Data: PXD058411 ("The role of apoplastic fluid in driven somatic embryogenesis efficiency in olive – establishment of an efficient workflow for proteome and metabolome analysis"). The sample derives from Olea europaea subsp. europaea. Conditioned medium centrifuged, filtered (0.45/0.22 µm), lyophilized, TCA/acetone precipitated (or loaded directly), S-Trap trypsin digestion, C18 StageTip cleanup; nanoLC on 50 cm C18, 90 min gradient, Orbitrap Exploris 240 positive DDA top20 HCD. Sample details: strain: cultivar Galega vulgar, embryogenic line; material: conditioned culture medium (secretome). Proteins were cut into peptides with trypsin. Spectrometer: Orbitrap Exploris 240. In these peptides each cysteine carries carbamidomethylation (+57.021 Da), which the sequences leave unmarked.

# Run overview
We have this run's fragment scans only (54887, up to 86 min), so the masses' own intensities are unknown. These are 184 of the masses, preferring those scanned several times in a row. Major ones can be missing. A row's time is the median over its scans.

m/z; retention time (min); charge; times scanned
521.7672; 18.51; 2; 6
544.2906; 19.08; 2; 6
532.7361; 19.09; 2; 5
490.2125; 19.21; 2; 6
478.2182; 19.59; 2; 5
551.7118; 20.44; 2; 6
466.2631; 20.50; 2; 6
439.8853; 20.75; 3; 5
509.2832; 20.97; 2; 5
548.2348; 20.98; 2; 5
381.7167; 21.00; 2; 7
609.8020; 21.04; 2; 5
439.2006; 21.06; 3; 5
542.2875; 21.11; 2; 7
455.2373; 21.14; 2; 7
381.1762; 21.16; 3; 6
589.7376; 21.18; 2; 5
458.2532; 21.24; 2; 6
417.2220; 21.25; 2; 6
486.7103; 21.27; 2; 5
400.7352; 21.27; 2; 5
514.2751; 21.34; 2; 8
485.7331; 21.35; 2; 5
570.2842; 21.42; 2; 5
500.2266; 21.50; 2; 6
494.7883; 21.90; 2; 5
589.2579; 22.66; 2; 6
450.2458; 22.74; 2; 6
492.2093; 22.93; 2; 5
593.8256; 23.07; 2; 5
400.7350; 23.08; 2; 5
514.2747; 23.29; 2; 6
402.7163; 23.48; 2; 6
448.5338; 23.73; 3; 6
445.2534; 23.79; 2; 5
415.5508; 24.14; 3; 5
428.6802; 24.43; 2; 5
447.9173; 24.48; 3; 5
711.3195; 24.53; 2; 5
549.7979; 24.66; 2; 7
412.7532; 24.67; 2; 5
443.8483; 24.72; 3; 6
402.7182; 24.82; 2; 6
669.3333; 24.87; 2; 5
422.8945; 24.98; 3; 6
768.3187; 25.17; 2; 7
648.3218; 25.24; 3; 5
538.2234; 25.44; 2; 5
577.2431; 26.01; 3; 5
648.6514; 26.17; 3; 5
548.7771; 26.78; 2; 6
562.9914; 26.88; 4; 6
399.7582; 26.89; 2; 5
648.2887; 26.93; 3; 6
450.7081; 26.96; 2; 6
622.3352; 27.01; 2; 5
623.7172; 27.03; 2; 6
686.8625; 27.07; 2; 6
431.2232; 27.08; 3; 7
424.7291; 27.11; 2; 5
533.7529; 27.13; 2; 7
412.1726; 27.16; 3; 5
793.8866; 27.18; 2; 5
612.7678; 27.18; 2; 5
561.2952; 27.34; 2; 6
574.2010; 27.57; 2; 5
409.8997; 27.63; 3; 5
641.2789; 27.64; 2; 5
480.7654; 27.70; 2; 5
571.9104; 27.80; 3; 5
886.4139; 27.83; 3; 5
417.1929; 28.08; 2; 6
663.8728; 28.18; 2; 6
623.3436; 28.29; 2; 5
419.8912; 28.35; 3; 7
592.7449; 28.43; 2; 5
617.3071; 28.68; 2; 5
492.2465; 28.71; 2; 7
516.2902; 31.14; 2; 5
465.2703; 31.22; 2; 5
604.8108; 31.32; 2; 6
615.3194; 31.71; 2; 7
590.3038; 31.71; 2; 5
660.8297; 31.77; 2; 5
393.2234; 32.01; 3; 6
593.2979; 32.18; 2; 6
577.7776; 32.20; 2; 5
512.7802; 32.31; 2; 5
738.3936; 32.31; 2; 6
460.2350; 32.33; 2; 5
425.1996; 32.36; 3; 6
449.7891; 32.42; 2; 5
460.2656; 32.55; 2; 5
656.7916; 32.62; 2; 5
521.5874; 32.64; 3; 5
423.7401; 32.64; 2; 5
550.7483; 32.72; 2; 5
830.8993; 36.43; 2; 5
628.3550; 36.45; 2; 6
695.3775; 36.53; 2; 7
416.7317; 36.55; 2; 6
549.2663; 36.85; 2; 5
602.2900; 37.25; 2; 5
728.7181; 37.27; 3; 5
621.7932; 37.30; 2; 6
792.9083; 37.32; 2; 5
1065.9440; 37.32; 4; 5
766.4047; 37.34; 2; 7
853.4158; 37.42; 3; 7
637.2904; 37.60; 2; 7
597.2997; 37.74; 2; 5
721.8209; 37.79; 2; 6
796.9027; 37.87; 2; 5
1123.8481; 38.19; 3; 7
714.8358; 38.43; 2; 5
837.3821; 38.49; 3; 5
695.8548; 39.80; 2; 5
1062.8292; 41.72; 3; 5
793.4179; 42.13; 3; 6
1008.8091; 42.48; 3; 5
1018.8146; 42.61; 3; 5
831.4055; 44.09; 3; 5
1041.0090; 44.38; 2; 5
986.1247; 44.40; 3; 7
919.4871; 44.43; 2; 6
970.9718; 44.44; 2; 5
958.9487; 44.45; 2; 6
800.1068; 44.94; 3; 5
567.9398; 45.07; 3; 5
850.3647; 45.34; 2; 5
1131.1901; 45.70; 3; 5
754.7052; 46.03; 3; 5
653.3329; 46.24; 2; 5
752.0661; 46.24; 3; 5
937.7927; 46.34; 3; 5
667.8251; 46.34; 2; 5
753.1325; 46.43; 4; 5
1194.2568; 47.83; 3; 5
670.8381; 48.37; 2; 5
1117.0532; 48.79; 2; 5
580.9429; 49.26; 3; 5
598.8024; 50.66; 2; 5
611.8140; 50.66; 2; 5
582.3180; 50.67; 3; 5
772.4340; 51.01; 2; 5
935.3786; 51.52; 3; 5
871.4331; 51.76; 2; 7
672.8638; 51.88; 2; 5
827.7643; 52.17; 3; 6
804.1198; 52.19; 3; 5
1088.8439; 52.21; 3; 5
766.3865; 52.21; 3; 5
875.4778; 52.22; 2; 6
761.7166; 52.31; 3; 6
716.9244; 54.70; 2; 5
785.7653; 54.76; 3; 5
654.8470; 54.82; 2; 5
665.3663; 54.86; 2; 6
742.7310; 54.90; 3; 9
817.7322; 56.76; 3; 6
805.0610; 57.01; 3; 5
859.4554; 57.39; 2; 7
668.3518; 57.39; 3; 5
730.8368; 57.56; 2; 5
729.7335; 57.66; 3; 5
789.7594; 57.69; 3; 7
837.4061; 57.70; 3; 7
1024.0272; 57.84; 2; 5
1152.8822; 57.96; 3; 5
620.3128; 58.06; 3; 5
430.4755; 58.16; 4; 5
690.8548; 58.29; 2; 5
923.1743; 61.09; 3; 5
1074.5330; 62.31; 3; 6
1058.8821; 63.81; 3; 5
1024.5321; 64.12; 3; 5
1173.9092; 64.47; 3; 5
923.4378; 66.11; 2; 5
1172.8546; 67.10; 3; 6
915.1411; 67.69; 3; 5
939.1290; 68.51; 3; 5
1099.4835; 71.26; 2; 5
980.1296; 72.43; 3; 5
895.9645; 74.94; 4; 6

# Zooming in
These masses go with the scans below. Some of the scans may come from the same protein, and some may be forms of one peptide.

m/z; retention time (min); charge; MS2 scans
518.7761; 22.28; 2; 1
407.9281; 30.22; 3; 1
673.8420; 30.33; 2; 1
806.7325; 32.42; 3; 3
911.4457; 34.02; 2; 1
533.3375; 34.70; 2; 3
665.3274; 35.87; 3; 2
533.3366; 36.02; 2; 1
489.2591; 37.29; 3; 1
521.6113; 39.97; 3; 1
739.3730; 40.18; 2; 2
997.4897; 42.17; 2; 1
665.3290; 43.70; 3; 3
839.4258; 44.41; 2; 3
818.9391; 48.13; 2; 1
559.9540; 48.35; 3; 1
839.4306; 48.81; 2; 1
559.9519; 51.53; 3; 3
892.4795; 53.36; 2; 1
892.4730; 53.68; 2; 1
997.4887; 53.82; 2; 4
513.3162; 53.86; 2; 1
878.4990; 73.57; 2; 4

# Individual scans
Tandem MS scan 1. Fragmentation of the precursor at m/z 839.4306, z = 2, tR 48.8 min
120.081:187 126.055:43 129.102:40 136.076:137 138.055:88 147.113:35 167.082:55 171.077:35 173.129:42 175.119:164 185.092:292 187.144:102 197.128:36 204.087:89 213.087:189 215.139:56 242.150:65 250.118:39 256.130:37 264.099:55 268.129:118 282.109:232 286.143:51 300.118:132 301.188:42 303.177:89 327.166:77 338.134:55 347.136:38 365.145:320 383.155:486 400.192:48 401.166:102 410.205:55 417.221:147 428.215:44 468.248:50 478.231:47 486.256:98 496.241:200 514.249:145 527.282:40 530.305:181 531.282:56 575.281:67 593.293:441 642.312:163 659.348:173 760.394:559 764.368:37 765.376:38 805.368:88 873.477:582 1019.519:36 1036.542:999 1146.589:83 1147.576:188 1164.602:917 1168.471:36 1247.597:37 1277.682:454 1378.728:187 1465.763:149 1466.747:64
Rank 1: DPSTLQYLTEINQR
Certainty: near certain
From: Basic 7S globulin-like (OLEA9_A000462, A0A8S0VLB5)
Fragment annotation:
136.076  imm. Y
175.119  y1
185.092  a2
187.144  internal-TL-28
197.128  internal-TL-18
213.087  b2
215.139  internal-TL
242.150  internal-LQ
282.109  b3-18
300.118  b3
303.177  y2
383.155  b4-18
400.192  y3-17
401.166  b4
417.221  y3
486.256  a5
496.241  b5-18
514.249  b5
527.282  internal-PSTLQ
530.305  y4
642.312  b6
659.348  y5
760.394  y6
805.368  b7
873.477  y7
1036.542  y8
1146.589  y9-18
1147.576  y9-17
1164.602  y9
1277.682  y10
1378.728  y11
1465.763  y12

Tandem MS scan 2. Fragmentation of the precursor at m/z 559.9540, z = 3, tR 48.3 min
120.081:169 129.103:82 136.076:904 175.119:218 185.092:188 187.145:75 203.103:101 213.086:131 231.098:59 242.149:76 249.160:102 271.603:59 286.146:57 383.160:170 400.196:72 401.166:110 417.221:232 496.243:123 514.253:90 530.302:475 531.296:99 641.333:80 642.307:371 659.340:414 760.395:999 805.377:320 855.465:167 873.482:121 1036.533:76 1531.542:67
The same neutral mass as scan 1, at another charge and at about the same time. The peaks in common include that scan's b7, y1, y3, y4, y5, y6, y7 and y8.
Rank 1: DPSTLQYLTEINQR
Certainty: near certain
From: Basic 7S globulin-like (OLEA9_A000462, A0A8S0VLB5)
Fragment annotation:
136.076  imm. Y
175.119  y1
185.092  a2
203.103  internal-TE-28
213.086  b2
231.098  internal-TE
242.149  internal-LQ
286.146  y2-17
383.160  b4-18
400.196  y3-17
401.166  b4
417.221  y3
496.243  b5-18
514.253  b5
530.302  y4
641.333  y5-18
642.307  b6
659.340  y5
760.395  y6
805.377  b7
855.465  y7-18
873.482  y7
1036.533  y8

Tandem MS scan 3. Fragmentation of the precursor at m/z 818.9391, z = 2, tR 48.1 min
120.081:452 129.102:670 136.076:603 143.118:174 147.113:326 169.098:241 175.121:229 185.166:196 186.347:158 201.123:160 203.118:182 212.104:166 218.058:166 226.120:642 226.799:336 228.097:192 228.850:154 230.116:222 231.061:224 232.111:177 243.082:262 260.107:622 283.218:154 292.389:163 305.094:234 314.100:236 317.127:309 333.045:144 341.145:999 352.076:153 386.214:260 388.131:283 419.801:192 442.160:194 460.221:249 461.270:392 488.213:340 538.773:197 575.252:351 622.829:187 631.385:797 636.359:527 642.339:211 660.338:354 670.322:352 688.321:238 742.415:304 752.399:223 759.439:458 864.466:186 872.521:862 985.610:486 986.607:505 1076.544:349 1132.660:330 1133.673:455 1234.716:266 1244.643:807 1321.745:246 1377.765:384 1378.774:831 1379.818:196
Rank 1: VCGSTFLLQGLASGVK
Certainty: near certain
From: Basic 7S globulin-like (OLEA9_A000462, A0A8S0VLB5)
Fragment annotation:
120.081  imm. F
129.102  y1-18
147.113  y1
232.111  a2
260.107  b2
305.094  internal-CGS
317.127  b3
461.270  y5
631.385  y7
742.415  y8-17
759.439  y8
872.521  y9
985.610  y10
986.607  y10 isotope
1132.660  y11
1377.765  y14

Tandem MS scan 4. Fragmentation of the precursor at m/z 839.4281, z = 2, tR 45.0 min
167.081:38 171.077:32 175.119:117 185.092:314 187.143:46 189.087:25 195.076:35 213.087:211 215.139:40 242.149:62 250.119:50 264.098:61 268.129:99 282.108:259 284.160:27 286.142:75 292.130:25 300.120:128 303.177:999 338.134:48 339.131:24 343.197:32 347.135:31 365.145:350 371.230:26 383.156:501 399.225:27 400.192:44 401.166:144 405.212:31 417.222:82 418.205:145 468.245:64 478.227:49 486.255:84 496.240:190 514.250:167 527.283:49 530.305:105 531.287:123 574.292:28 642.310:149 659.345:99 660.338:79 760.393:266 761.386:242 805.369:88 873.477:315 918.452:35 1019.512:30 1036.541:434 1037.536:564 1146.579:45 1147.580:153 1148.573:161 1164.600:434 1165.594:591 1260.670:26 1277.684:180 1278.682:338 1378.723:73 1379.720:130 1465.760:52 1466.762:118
The same neutral mass as scan 2, in a different charge state, but 3 min earlier. Shared peaks include scan 2's b7, y1, y3, y4, y5, y6, y7 and y8.
Rank 1: DPSTLQYLTEINQR
Certainty: near certain
From: Basic 7S globulin-like (OLEA9_A000462, A0A8S0VLB5)
Fragment annotation:
171.077  internal-ST-18
175.119  y1
185.092  a2
187.143  internal-TL-28
189.087  internal-ST
195.076  b2-18
213.087  b2
215.139  internal-TL
242.149  internal-LQ
282.108  b3-18
292.130  internal-QY
300.120  b3
303.177  y2
343.197  internal-TLQ
383.156  b4-18
399.225  internal-PSTL
400.192  y3-17
401.166  b4
405.212  internal-LQY
417.222  y3
486.255  a5
496.240  b5-18
514.250  b5
527.283  internal-PSTLQ
530.305  y4
574.292  y9-17^2
642.310  b6
659.345  y5
760.393  y6
805.369  b7
873.477  y7
918.452  b8
1019.512  b9
1036.541  y8
1037.536  y8 isotope
1146.579  y9-18
1147.580  y9-17
1164.600  y9
1165.594  y9 isotope
1277.684  y10
1378.723  y11
1465.760  y12

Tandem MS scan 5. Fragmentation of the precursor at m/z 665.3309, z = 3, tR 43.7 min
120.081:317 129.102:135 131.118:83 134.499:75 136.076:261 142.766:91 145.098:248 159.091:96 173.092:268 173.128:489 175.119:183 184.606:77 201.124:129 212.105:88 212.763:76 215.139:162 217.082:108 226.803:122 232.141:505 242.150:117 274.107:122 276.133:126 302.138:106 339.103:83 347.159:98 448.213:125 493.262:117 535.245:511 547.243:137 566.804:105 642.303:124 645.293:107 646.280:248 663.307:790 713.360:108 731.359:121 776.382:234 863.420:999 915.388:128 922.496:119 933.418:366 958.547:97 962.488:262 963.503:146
Rank 1: TATSGELASDVVSIQSTDGR
Certainty: near certain
From: Basic 7S globulin-like (OLEA9_A000462, A0A8S0VLB5)
Fragment annotation:
145.098  a2
173.092  b2
173.128  internal-SI-28
175.119  y1
201.124  internal-SI
217.082  internal-TD
232.141  y2
242.150  internal-IQ
302.138  internal-SDV
448.213  y4
535.245  y5
547.243  b6
642.303  b7-18
645.293  y6-18
646.280  y6-17
663.307  y6
731.359  b8
776.382  y7
863.420  y8
933.418  b10
962.488  y9

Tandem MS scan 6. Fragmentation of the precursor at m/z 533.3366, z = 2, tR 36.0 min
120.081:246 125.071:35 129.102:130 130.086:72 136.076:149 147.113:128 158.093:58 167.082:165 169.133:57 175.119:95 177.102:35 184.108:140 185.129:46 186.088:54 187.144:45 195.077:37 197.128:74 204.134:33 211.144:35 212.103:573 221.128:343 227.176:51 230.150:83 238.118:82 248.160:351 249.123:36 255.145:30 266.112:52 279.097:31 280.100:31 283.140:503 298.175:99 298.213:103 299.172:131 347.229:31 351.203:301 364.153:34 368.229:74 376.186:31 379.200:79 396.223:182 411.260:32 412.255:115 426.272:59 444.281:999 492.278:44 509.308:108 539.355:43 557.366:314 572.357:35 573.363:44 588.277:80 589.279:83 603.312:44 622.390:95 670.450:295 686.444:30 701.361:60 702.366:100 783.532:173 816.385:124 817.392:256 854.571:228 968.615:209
Rank 1: PNALILPVTK
Certainty: near certain
From: Basic 7S globulin-like (OLEA9_A000462, A0A8S0VLB5)
Fragment annotation:
129.102  y1-18
130.086  y1-17
147.113  y1
158.093  internal-NA-28
169.133  internal-PV-28
184.108  a2
185.129  internal-AL
186.088  internal-NA
195.077  b2-17
197.128  internal-PV
211.144  internal-LP
212.103  b2
227.176  internal-LI
230.150  y2-18
248.160  y2
255.145  a3
266.112  b3-17
283.140  b3
298.175  internal-PVT
298.213  internal-ALI
299.172  internal-NAL
347.229  y3
368.229  a4
379.200  b4-17
396.223  b4
411.260  internal-LPVT
412.255  internal-NALI
426.272  y4-18
444.281  y4
492.278  b5-17
509.308  b5
539.355  y5-18
557.366  y5
622.390  b6
670.450  y6
783.532  y7
854.571  y8
968.615  y9

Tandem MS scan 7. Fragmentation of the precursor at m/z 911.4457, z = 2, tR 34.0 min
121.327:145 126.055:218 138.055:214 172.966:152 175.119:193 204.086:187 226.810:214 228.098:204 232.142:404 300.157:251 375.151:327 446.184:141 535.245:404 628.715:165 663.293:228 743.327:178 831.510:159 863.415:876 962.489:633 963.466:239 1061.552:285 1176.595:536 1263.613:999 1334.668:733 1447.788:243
Against scan 5, this peptide measures about 172.09 Da lighter. Shared peaks include that scan's y1, y2, y5, y6, y8 and y9. Moved by the same mass: scan 5's b6 to 375.151 (b4 here).
Rank 1: TSGELASDVVSIQSTDGR
Certainty: near certain
From: Basic 7S globulin-like (OLEA9_A000462, A0A8S0VLB5)
Fragment annotation:
175.119  y1
228.098  b3-18
232.142  y2
300.157  internal-GEL
375.151  b4
535.245  y5
663.293  y6
743.327  b8-18
863.415  y8
962.489  y9
1061.552  y10
1176.595  y11
1263.613  y12
1334.668  y13

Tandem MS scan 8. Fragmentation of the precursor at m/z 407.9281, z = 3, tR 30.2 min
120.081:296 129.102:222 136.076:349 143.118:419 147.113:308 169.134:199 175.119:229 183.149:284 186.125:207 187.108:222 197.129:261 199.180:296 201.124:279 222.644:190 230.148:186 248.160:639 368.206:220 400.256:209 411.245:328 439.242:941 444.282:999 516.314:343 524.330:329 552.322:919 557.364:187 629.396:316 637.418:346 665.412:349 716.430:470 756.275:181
Compared with scan 6, the neutral mass is about 156.10 Da heavier. Recurring here: that scan's y1, y2, y4 and y5. Moved by the same mass: that scan's b2 to 368.206 (b3 here), b3 to 439.242 (b4 here), b4 to 552.322 (b5 here), b5 to 665.412 (b6 here).
Rank 1: RPNALILPVTK
Certainty: near certain
From: Basic 7S globulin-like (OLEA9_A000462, A0A8S0VLB5)
Fragment annotation:
129.102  y1-18
147.113  y1
169.134  internal-PV-28
197.129  internal-PV
201.124  internal-VT
222.644  y4^2
230.148  y2-18
248.160  y2
368.206  b3
411.245  a4
439.242  b4
444.282  y4
524.330  y10-18^2
552.322  b5
557.364  y5
637.418  a6
665.412  b6

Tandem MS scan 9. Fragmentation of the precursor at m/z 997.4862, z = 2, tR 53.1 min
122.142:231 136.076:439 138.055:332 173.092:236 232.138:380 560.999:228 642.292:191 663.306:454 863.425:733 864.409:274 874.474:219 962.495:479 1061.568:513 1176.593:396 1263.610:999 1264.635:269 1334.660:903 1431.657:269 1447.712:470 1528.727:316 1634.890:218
The same neutral mass as scan 5, in a different charge state, but 9 min later. The peaks in common include scan 5's b2, y2, y6, y8 and y9.
Rank 1: TATSGELASDVVSIQSTDGR
Certainty: near certain
From: Basic 7S globulin-like (OLEA9_A000462, A0A8S0VLB5)
Fragment annotation:
173.092  b2
232.138  y2
663.306  y6
863.425  y8
962.495  y9
1061.568  y10
1176.593  y11
1263.610  y12
1334.660  y13
1447.712  y14
1528.727  b16-18

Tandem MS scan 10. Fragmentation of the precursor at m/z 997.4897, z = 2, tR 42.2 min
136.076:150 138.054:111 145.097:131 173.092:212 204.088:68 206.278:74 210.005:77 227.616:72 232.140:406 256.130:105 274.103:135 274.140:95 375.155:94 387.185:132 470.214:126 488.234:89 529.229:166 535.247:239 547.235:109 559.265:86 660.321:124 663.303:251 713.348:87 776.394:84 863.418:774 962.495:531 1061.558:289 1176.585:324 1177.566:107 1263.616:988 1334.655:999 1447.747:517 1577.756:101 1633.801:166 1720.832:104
Same neutral mass as scan 5, in a different charge state, but 2 min earlier. Recurring here: scan 5's b2, b6, y2, y5, y6, y7, y8 and y9.
Rank 1: TATSGELASDVVSIQSTDGR
Certainty: near certain
From: Basic 7S globulin-like (OLEA9_A000462, A0A8S0VLB5)
Fragment annotation:
145.097  a2
173.092  b2
232.140  y2
256.130  b3-18
274.103  internal-SGE
274.140  b3
387.185  internal-SGEL
529.229  b6-18
535.247  y5
547.235  b6
660.321  b7
663.303  y6
713.348  b8-18
776.394  y7
863.418  y8
962.495  y9
1061.558  y10
1176.585  y11
1263.616  y12
1334.655  y13
1447.747  y14
1633.801  y16
1720.832  y17

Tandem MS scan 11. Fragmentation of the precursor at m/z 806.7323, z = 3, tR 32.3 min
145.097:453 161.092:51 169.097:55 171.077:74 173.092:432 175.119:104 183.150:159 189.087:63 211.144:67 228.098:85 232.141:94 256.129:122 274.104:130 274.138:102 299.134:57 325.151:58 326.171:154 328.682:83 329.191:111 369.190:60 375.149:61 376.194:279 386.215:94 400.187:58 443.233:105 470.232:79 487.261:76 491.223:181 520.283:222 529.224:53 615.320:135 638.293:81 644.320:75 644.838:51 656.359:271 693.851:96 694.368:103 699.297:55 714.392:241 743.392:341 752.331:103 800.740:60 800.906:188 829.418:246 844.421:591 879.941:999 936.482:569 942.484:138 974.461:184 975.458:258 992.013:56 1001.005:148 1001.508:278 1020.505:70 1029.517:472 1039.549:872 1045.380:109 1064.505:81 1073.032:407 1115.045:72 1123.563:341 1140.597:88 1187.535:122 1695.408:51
Compared with scan 5, the neutral mass is about 424.20 Da heavier. The peaks in common include scan 5's b2, y1 and y2.
Rank 1: TATSGELASDVVSIQSTDGRNPGR
Certainty: near certain
From: Basic 7S globulin-like (OLEA9_A000462, A0A8S0VLB5)
Fragment annotation:
145.097  a2
161.092  internal-TS-28
171.077  internal-TS-18
173.092  b2
175.119  y1
189.087  internal-TS
232.141  y2
256.129  b3-18
274.104  internal-SGE
274.138  b3
328.682  y6^2
329.191  y3
375.149  internal-TSGE
400.187  b5-18
443.233  y4
529.224  b6-18
644.320  y12^2
656.359  y6
693.851  y13^2
743.392  y14^2
800.740  precursor-18^3
800.906  y15^2
844.421  y16^2
879.941  y17^2
936.482  y18^2
1001.005  y19^2
1001.508  y19^2 isotope
1020.505  y20-18^2
1029.517  y20^2
1064.505  y21-17^2
1073.032  y21^2
1115.045  y22-17^2
1123.563  y22^2

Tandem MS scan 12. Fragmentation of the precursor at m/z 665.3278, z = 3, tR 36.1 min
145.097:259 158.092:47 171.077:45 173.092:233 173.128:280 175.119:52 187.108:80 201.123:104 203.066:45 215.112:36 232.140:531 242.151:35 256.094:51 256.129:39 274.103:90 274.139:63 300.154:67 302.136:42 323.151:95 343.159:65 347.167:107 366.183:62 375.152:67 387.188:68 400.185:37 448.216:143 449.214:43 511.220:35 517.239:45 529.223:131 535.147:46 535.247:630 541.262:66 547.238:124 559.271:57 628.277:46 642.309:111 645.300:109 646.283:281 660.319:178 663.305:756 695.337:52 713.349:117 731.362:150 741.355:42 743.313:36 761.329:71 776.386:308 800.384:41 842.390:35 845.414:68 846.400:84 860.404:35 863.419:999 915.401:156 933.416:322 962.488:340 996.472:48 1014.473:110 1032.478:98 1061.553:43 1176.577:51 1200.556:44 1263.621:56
Same neutral mass as scan 10, in a different charge state, but 6 min earlier. The peaks in common include that scan's y5, y6, y7, y8, y9, y10, y11 and y12.
Rank 1: TATSGELASDVVSIQSTDGR
Certainty: near certain
From: Basic 7S globulin-like (OLEA9_A000462, A0A8S0VLB5)
Fragment annotation:
145.097  a2
158.092  y1-17
173.092  b2
173.128  internal-SI-28
175.119  y1
187.108  internal-VS
201.123  internal-SI
203.066  internal-SD
215.112  y2-17
232.140  y2
242.151  internal-IQ
256.094  internal-SGE-18
256.129  b3-18
274.103  internal-SGE
274.139  b3
300.154  internal-GEL
302.136  internal-SDV
323.151  y6-18^2
343.159  b4-18
347.167  y3
375.152  internal-TSGE
387.188  internal-SGEL
400.185  b5-18
448.216  y4
517.239  y5-18
529.223  b6-18
535.247  y5
547.238  b6
642.309  b7-18
645.300  y6-18
646.283  y6-17
660.319  b7
663.305  y6
713.349  b8-18
731.362  b8
776.386  y7
800.384  b9-18
845.414  y8-18
846.400  y8-17
863.419  y8
915.401  b10-18
933.416  b10
962.488  y9
1014.473  b11-18
1032.478  b11
1061.553  y10
1176.577  y11
1263.621  y12

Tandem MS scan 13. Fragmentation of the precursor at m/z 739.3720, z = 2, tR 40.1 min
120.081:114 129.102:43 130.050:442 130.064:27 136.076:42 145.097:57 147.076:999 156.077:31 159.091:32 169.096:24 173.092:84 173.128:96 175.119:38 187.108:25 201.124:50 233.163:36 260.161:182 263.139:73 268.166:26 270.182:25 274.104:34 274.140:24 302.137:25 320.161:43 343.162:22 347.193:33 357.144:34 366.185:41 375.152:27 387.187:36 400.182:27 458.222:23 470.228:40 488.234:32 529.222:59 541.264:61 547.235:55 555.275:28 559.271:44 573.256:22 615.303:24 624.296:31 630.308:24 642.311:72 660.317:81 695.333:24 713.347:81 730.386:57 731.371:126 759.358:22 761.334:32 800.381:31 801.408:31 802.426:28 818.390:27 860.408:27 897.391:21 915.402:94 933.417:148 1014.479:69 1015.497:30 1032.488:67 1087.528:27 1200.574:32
Relative to scan 9, the neutral mass is about 516.23 Da lighter. Shared peaks include scan 9's b2. Shifted by that mass: scan 9's y6 to 147.076 (y1 here), y8 to 347.193 (y3 here).
Rank 1: TATSGELASDVVSIQ
Certainty: near certain
From: Basic 7S globulin-like (OLEA9_A000462, A0A8S0VLB5)
Fragment annotation:
130.050  y1-17
145.097  a2
147.076  y1
169.096  internal-VS-18
173.092  b2
173.128  internal-SI-28
187.108  internal-VS
201.124  internal-SI
260.161  y2
274.104  internal-SGE
274.140  b3
302.137  internal-SDV
343.162  b4-18
347.193  y3
375.152  internal-TSGE
387.187  internal-SGEL
400.182  b5-18
529.222  b6-18
547.235  b6
642.311  b7-18
660.317  b7
713.347  b8-18
800.381  b9-18
818.390  b9
915.402  b10-18
933.417  b10
1014.479  b11-18
1032.488  b11
1200.574  b13-18

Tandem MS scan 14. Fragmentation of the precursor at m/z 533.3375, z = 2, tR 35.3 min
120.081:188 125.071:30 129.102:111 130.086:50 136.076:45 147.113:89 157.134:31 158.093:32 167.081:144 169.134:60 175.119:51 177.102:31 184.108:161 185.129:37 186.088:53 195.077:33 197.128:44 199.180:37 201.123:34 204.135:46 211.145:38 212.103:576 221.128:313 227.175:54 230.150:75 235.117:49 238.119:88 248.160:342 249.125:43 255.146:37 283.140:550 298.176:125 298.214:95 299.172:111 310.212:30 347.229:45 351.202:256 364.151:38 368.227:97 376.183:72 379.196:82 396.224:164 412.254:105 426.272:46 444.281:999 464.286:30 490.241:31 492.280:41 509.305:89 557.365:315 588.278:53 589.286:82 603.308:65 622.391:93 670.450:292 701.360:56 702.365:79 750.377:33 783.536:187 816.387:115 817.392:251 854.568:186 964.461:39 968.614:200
Same precursor as scan 6. Shared peaks include that scan's y2, y3, y4, y5, y6, y7, y8 and y9.
Rank 1: PNALILPVTK
Certainty: near certain
From: Basic 7S globulin-like (OLEA9_A000462, A0A8S0VLB5)
Fragment annotation:
129.102  y1-18
130.086  y1-17
147.113  y1
157.134  internal-AL-28
158.093  internal-NA-28
169.134  internal-PV-28
184.108  a2
185.129  internal-AL
186.088  internal-NA
195.077  b2-17
197.128  internal-PV
199.180  internal-LI-28
201.123  internal-VT
211.145  internal-LP
212.103  b2
227.175  internal-LI
230.150  y2-18
248.160  y2
255.146  a3
283.140  b3
298.176  internal-PVT
298.214  internal-ALI
299.172  internal-NAL
310.212  internal-LPV
347.229  y3
368.227  a4
379.196  b4-17
396.224  b4
412.254  internal-NALI
426.272  y4-18
444.281  y4
492.280  b5-17
509.305  b5
557.365  y5
622.391  b6
670.450  y6
783.536  y7
854.568  y8
968.614  y9

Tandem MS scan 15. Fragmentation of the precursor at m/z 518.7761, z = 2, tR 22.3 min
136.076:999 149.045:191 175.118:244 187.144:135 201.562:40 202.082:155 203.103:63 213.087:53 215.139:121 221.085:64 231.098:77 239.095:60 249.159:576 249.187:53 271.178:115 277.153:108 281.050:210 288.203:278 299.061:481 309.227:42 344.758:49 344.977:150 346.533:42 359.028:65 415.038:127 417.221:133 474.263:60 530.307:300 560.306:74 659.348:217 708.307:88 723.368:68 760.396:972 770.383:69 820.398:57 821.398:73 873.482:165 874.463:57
Against scan 2, the neutral mass is about 641.30 Da lighter. The peaks in common include that scan's y1, y3, y4, y5, y6 and y7.
Rank 1: YLTEINQR
Certainty: near certain
From: Basic 7S globulin-like (OLEA9_A000462, A0A8S0VLB5)
Fragment annotation:
136.076  imm. Y
175.118  y1
187.144  internal-LT-28
203.103  internal-TE-28
213.087  internal-TE-18
215.139  internal-LT
231.098  internal-TE
249.159  a2
277.153  b2
417.221  y3
530.307  y4
659.348  y5
760.396  y6
873.482  y7

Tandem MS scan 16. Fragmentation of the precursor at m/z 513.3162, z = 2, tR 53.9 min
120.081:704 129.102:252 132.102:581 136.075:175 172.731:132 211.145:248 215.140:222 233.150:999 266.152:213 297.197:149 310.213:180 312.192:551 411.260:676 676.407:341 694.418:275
Rank 1: TPLVPVSVTL
Certainty: near certain
From: Basic 7S globulin-like (OLEA9_A000462, A0A8S0VLB5)
Fragment annotation:
132.102  y1
211.145  internal-PL
215.140  y2-18
233.150  y2
310.213  internal-PLV
312.192  b3
411.260  b4
676.407  b7-18
694.418  b7

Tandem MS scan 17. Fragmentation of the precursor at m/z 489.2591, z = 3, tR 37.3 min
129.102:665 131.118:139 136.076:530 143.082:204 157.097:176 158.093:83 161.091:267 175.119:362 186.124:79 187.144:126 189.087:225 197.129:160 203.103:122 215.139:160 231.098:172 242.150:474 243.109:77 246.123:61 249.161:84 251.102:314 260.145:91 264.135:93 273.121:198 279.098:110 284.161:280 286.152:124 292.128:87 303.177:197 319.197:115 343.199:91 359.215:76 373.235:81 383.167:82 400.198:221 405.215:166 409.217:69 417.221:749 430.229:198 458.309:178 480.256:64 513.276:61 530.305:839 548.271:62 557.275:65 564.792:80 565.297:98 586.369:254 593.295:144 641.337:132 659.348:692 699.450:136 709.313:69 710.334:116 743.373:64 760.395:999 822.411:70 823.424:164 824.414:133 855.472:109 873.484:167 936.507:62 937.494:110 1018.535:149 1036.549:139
Against scan 2, this peptide measures about 212.08 Da lighter. The peaks in common include that scan's y1, y3, y4, y5, y6, y7 and y8. Shifted by that mass: scan 2's b4 to 189.087 (b2 here), b6 to 430.229 (b4 here), b7 to 593.295 (b5 here).
Rank 1: STLQYLTEINQR
Certainty: near certain
From: Basic 7S globulin-like (OLEA9_A000462, A0A8S0VLB5)
Fragment annotation:
136.076  imm. Y
158.093  y1-17
161.091  a2
175.119  y1
187.144  internal-TL-28
189.087  b2
197.129  internal-TL-18
203.103  internal-TE-28
215.139  internal-TL
231.098  internal-TE
242.150  internal-LQ
243.109  internal-NQ
264.135  internal-QY-28
284.161  b3-18
286.152  y2-17
292.128  internal-QY
303.177  y2
343.199  internal-TLQ
400.198  y3-17
405.215  internal-LQY
417.221  y3
430.229  b4
513.276  y4-17
530.305  y4
565.297  a5
593.295  b5
641.337  y5-18
659.348  y5
743.373  y6-17
760.395  y6
855.472  y7-18
873.484  y7
1018.535  y8-18
1036.549  y8

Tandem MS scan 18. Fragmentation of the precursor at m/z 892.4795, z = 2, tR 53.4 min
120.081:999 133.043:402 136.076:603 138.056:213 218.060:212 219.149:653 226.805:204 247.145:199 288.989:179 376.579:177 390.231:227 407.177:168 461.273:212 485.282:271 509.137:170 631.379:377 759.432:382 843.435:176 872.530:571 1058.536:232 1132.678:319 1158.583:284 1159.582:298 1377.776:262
Relative to scan 3, this peptide measures about 147.08 Da heavier. The peaks in common include that scan's y5, y7, y8, y9, y11 and y14. Shifted by that mass: that scan's b2 to 407.177 (b3 here).
Rank 1: FVCGSTFLLQGLASGVK
Certainty: near certain
From: Basic 7S globulin-like (OLEA9_A000462, A0A8S0VLB5)
Fragment annotation:
120.081  imm. F
133.043  imm. C(cam)
218.060  internal-CG
219.149  a2
247.145  b2
390.231  y4
407.177  b3
461.273  y5
631.379  y7
759.432  y8
872.530  y9
1132.678  y11
1377.776  y14

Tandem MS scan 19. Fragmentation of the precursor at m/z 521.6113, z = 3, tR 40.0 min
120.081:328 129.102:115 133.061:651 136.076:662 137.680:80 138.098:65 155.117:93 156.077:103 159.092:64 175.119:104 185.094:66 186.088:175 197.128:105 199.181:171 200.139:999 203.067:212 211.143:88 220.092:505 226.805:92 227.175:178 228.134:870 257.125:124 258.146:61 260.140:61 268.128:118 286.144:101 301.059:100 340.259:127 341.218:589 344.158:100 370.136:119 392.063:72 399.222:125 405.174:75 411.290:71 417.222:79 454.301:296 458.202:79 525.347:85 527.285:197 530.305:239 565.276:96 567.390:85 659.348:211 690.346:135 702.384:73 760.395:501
Compared with scan 17, this peptide measures about 97.06 Da heavier. The peaks in common include scan 17's y1, y3, y4, y5 and y6. Moved by the same mass: that scan's b2 to 286.144 (b3 here), b4 to 527.285 (b5 here), b5 to 690.346 (b6 here).
Rank 1: PSTLQYLTEINQR
Certainty: near certain
From: Basic 7S globulin-like (OLEA9_A000462, A0A8S0VLB5)
Fragment annotation:
136.076  imm. Y
175.119  y1
185.094  b2
258.146  a3
268.128  b3-18
286.144  b3
399.222  b4
417.222  y3
527.285  b5
530.305  y4
659.348  y5
690.346  b6
760.395  y6

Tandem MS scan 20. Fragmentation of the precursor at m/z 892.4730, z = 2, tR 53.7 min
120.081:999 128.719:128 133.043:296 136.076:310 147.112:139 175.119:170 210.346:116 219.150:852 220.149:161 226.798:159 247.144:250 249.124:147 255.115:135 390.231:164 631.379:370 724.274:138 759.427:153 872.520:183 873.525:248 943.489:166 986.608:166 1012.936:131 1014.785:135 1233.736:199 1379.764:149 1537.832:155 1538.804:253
Same precursor as scan 18 and at about the same time. Recurring here: that scan's b2, y4, y7, y8 and y9.
Rank 1: FVCGSTFLLQGLASGVK
Certainty: very likely
From: Basic 7S globulin-like (OLEA9_A000462, A0A8S0VLB5)
Fragment annotation:
120.081  imm. F
133.043  imm. C(cam)
147.112  y1
219.150  a2
247.144  b2
249.124  internal-TF
390.231  y4
631.379  y7
759.427  y8
872.520  y9
1233.736  y12
1537.832  y15

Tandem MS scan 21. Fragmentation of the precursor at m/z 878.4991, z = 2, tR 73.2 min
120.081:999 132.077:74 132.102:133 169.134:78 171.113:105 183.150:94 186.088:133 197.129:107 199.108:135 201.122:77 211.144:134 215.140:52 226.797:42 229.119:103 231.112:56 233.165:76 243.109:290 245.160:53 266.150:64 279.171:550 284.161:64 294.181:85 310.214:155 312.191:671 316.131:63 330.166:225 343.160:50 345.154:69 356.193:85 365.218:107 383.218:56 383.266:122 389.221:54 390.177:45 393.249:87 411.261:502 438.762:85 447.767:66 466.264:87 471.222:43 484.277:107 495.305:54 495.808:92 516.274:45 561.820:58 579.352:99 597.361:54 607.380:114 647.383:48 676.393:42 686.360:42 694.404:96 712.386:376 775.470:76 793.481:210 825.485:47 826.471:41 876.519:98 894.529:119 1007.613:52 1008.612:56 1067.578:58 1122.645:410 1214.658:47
Relative to scan 16, the neutral mass is about 730.37 Da heavier. Recurring here: scan 16's b3, b4 and y1.
Rank 1: TPLVPVSVTLDLGGQFL
Certainty: near certain
From: Basic 7S globulin-like (OLEA9_A000462, A0A8S0VLB5)
Fragment annotation:
120.081  imm. F
132.102  y1
169.134  internal-VP-28
171.113  a2
183.150  internal-PL-28
186.088  internal-GQ
197.129  internal-VP
199.108  b2
201.122  internal-VT
211.144  internal-PL
215.140  internal-TL
229.119  internal-LD
243.109  internal-GGQ
266.150  internal-PVS-18
279.171  y2
284.161  internal-PVS
294.181  b3-18
310.214  internal-PLV
312.191  b3
330.166  internal-TLD
343.160  internal-DLGG
356.193  internal-LGGQ
383.266  a4
389.221  y3-18
390.177  internal-GGQF
393.249  b4-18
411.261  b4
484.277  internal-PVSVT
597.361  internal-PVSVTL
607.380  b6
775.470  b8-18
793.481  b8
876.519  b9-18
894.529  b9
1007.613  b10
1008.612  b10 isotope
1122.645  b11

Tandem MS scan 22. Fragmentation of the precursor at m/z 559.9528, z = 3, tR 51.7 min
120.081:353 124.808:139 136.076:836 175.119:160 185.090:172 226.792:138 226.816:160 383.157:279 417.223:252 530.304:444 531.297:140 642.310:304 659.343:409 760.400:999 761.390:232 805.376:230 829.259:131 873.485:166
The same precursor as scan 2, but 3 min later. Recurring here: scan 2's b6, b7, y1, y3, y4, y5, y6 and y7.
Rank 1: DPSTLQYLTEINQR
Certainty: near certain
From: Basic 7S globulin-like (OLEA9_A000462, A0A8S0VLB5)
Fragment annotation:
136.076  imm. Y
175.119  y1
185.090  a2
383.157  b4-18
417.223  y3
530.304  y4
642.310  b6
659.343  y5
760.400  y6
805.376  b7
873.485  y7

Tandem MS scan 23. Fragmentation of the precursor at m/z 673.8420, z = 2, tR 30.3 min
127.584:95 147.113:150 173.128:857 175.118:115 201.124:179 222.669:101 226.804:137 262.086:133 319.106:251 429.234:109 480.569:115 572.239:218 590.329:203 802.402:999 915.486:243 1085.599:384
Rank 1: TCGLLPDNTVTR
Certainty: near certain
From: Basic 7S globulin-like (OLEA9_A000462, A0A8S0VLB5)
Fragment annotation:
173.128  internal-TV-28
175.118  y1
201.124  internal-TV
262.086  b2
319.106  b3
590.329  y5
802.402  y7
915.486  y8
1085.599  y10

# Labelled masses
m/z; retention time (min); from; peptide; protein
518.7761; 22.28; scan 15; YLTEINQR; Basic 7S globulin-like (A0A8S0VLB5)
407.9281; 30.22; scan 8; RPNALILPVTK; Basic 7S globulin-like (A0A8S0VLB5)
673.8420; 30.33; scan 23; TCGLLPDNTVTR; Basic 7S globulin-like (A0A8S0VLB5)
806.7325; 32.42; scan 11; TATSGELASDVVSIQSTDGRNPGR; Basic 7S globulin-like (A0A8S0VLB5)
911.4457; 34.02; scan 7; TSGELASDVVSIQSTDGR; Basic 7S globulin-like (A0A8S0VLB5)
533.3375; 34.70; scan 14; PNALILPVTK; Basic 7S globulin-like (A0A8S0VLB5)
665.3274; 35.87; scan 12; TATSGELASDVVSIQSTDGR; Basic 7S globulin-like (A0A8S0VLB5)
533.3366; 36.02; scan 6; PNALILPVTK; Basic 7S globulin-like (A0A8S0VLB5)
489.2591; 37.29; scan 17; STLQYLTEINQR; Basic 7S globulin-like (A0A8S0VLB5)
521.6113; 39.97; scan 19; PSTLQYLTEINQR; Basic 7S globulin-like (A0A8S0VLB5)
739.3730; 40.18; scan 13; TATSGELASDVVSIQ; Basic 7S globulin-like (A0A8S0VLB5)
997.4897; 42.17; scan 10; TATSGELASDVVSIQSTDGR; Basic 7S globulin-like (A0A8S0VLB5)
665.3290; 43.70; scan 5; TATSGELASDVVSIQSTDGR; Basic 7S globulin-like (A0A8S0VLB5)
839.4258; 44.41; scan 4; DPSTLQYLTEINQR; Basic 7S globulin-like (A0A8S0VLB5)
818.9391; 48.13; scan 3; VCGSTFLLQGLASGVK; Basic 7S globulin-like (A0A8S0VLB5)
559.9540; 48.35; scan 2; DPSTLQYLTEINQR; Basic 7S globulin-like (A0A8S0VLB5)
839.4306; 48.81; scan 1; DPSTLQYLTEINQR; Basic 7S globulin-like (A0A8S0VLB5)
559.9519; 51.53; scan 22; DPSTLQYLTEINQR; Basic 7S globulin-like (A0A8S0VLB5)
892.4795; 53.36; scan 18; FVCGSTFLLQGLASGVK; Basic 7S globulin-like (A0A8S0VLB5)
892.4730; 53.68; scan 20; FVCGSTFLLQGLASGVK; Basic 7S globulin-like (A0A8S0VLB5)
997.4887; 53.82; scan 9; TATSGELASDVVSIQSTDGR; Basic 7S globulin-like (A0A8S0VLB5)
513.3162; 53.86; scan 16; TPLVPVSVTL; Basic 7S globulin-like (A0A8S0VLB5)
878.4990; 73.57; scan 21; TPLVPVSVTLDLGGQFL; Basic 7S globulin-like (A0A8S0VLB5)

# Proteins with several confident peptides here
- Scans 1, 2, 3, 4, 5, 6, 7, 8, 9, 10, 11, 12, 13, 14, 15, 16, 17, 18, 19, 20, 21, 22 and 23: 15 peptides of Basic 7S globulin-like (OLEA9_A000462, A0A8S0VLB5). These scans cover residues 29-70, 116-151 and 160-176 of its 436 residues.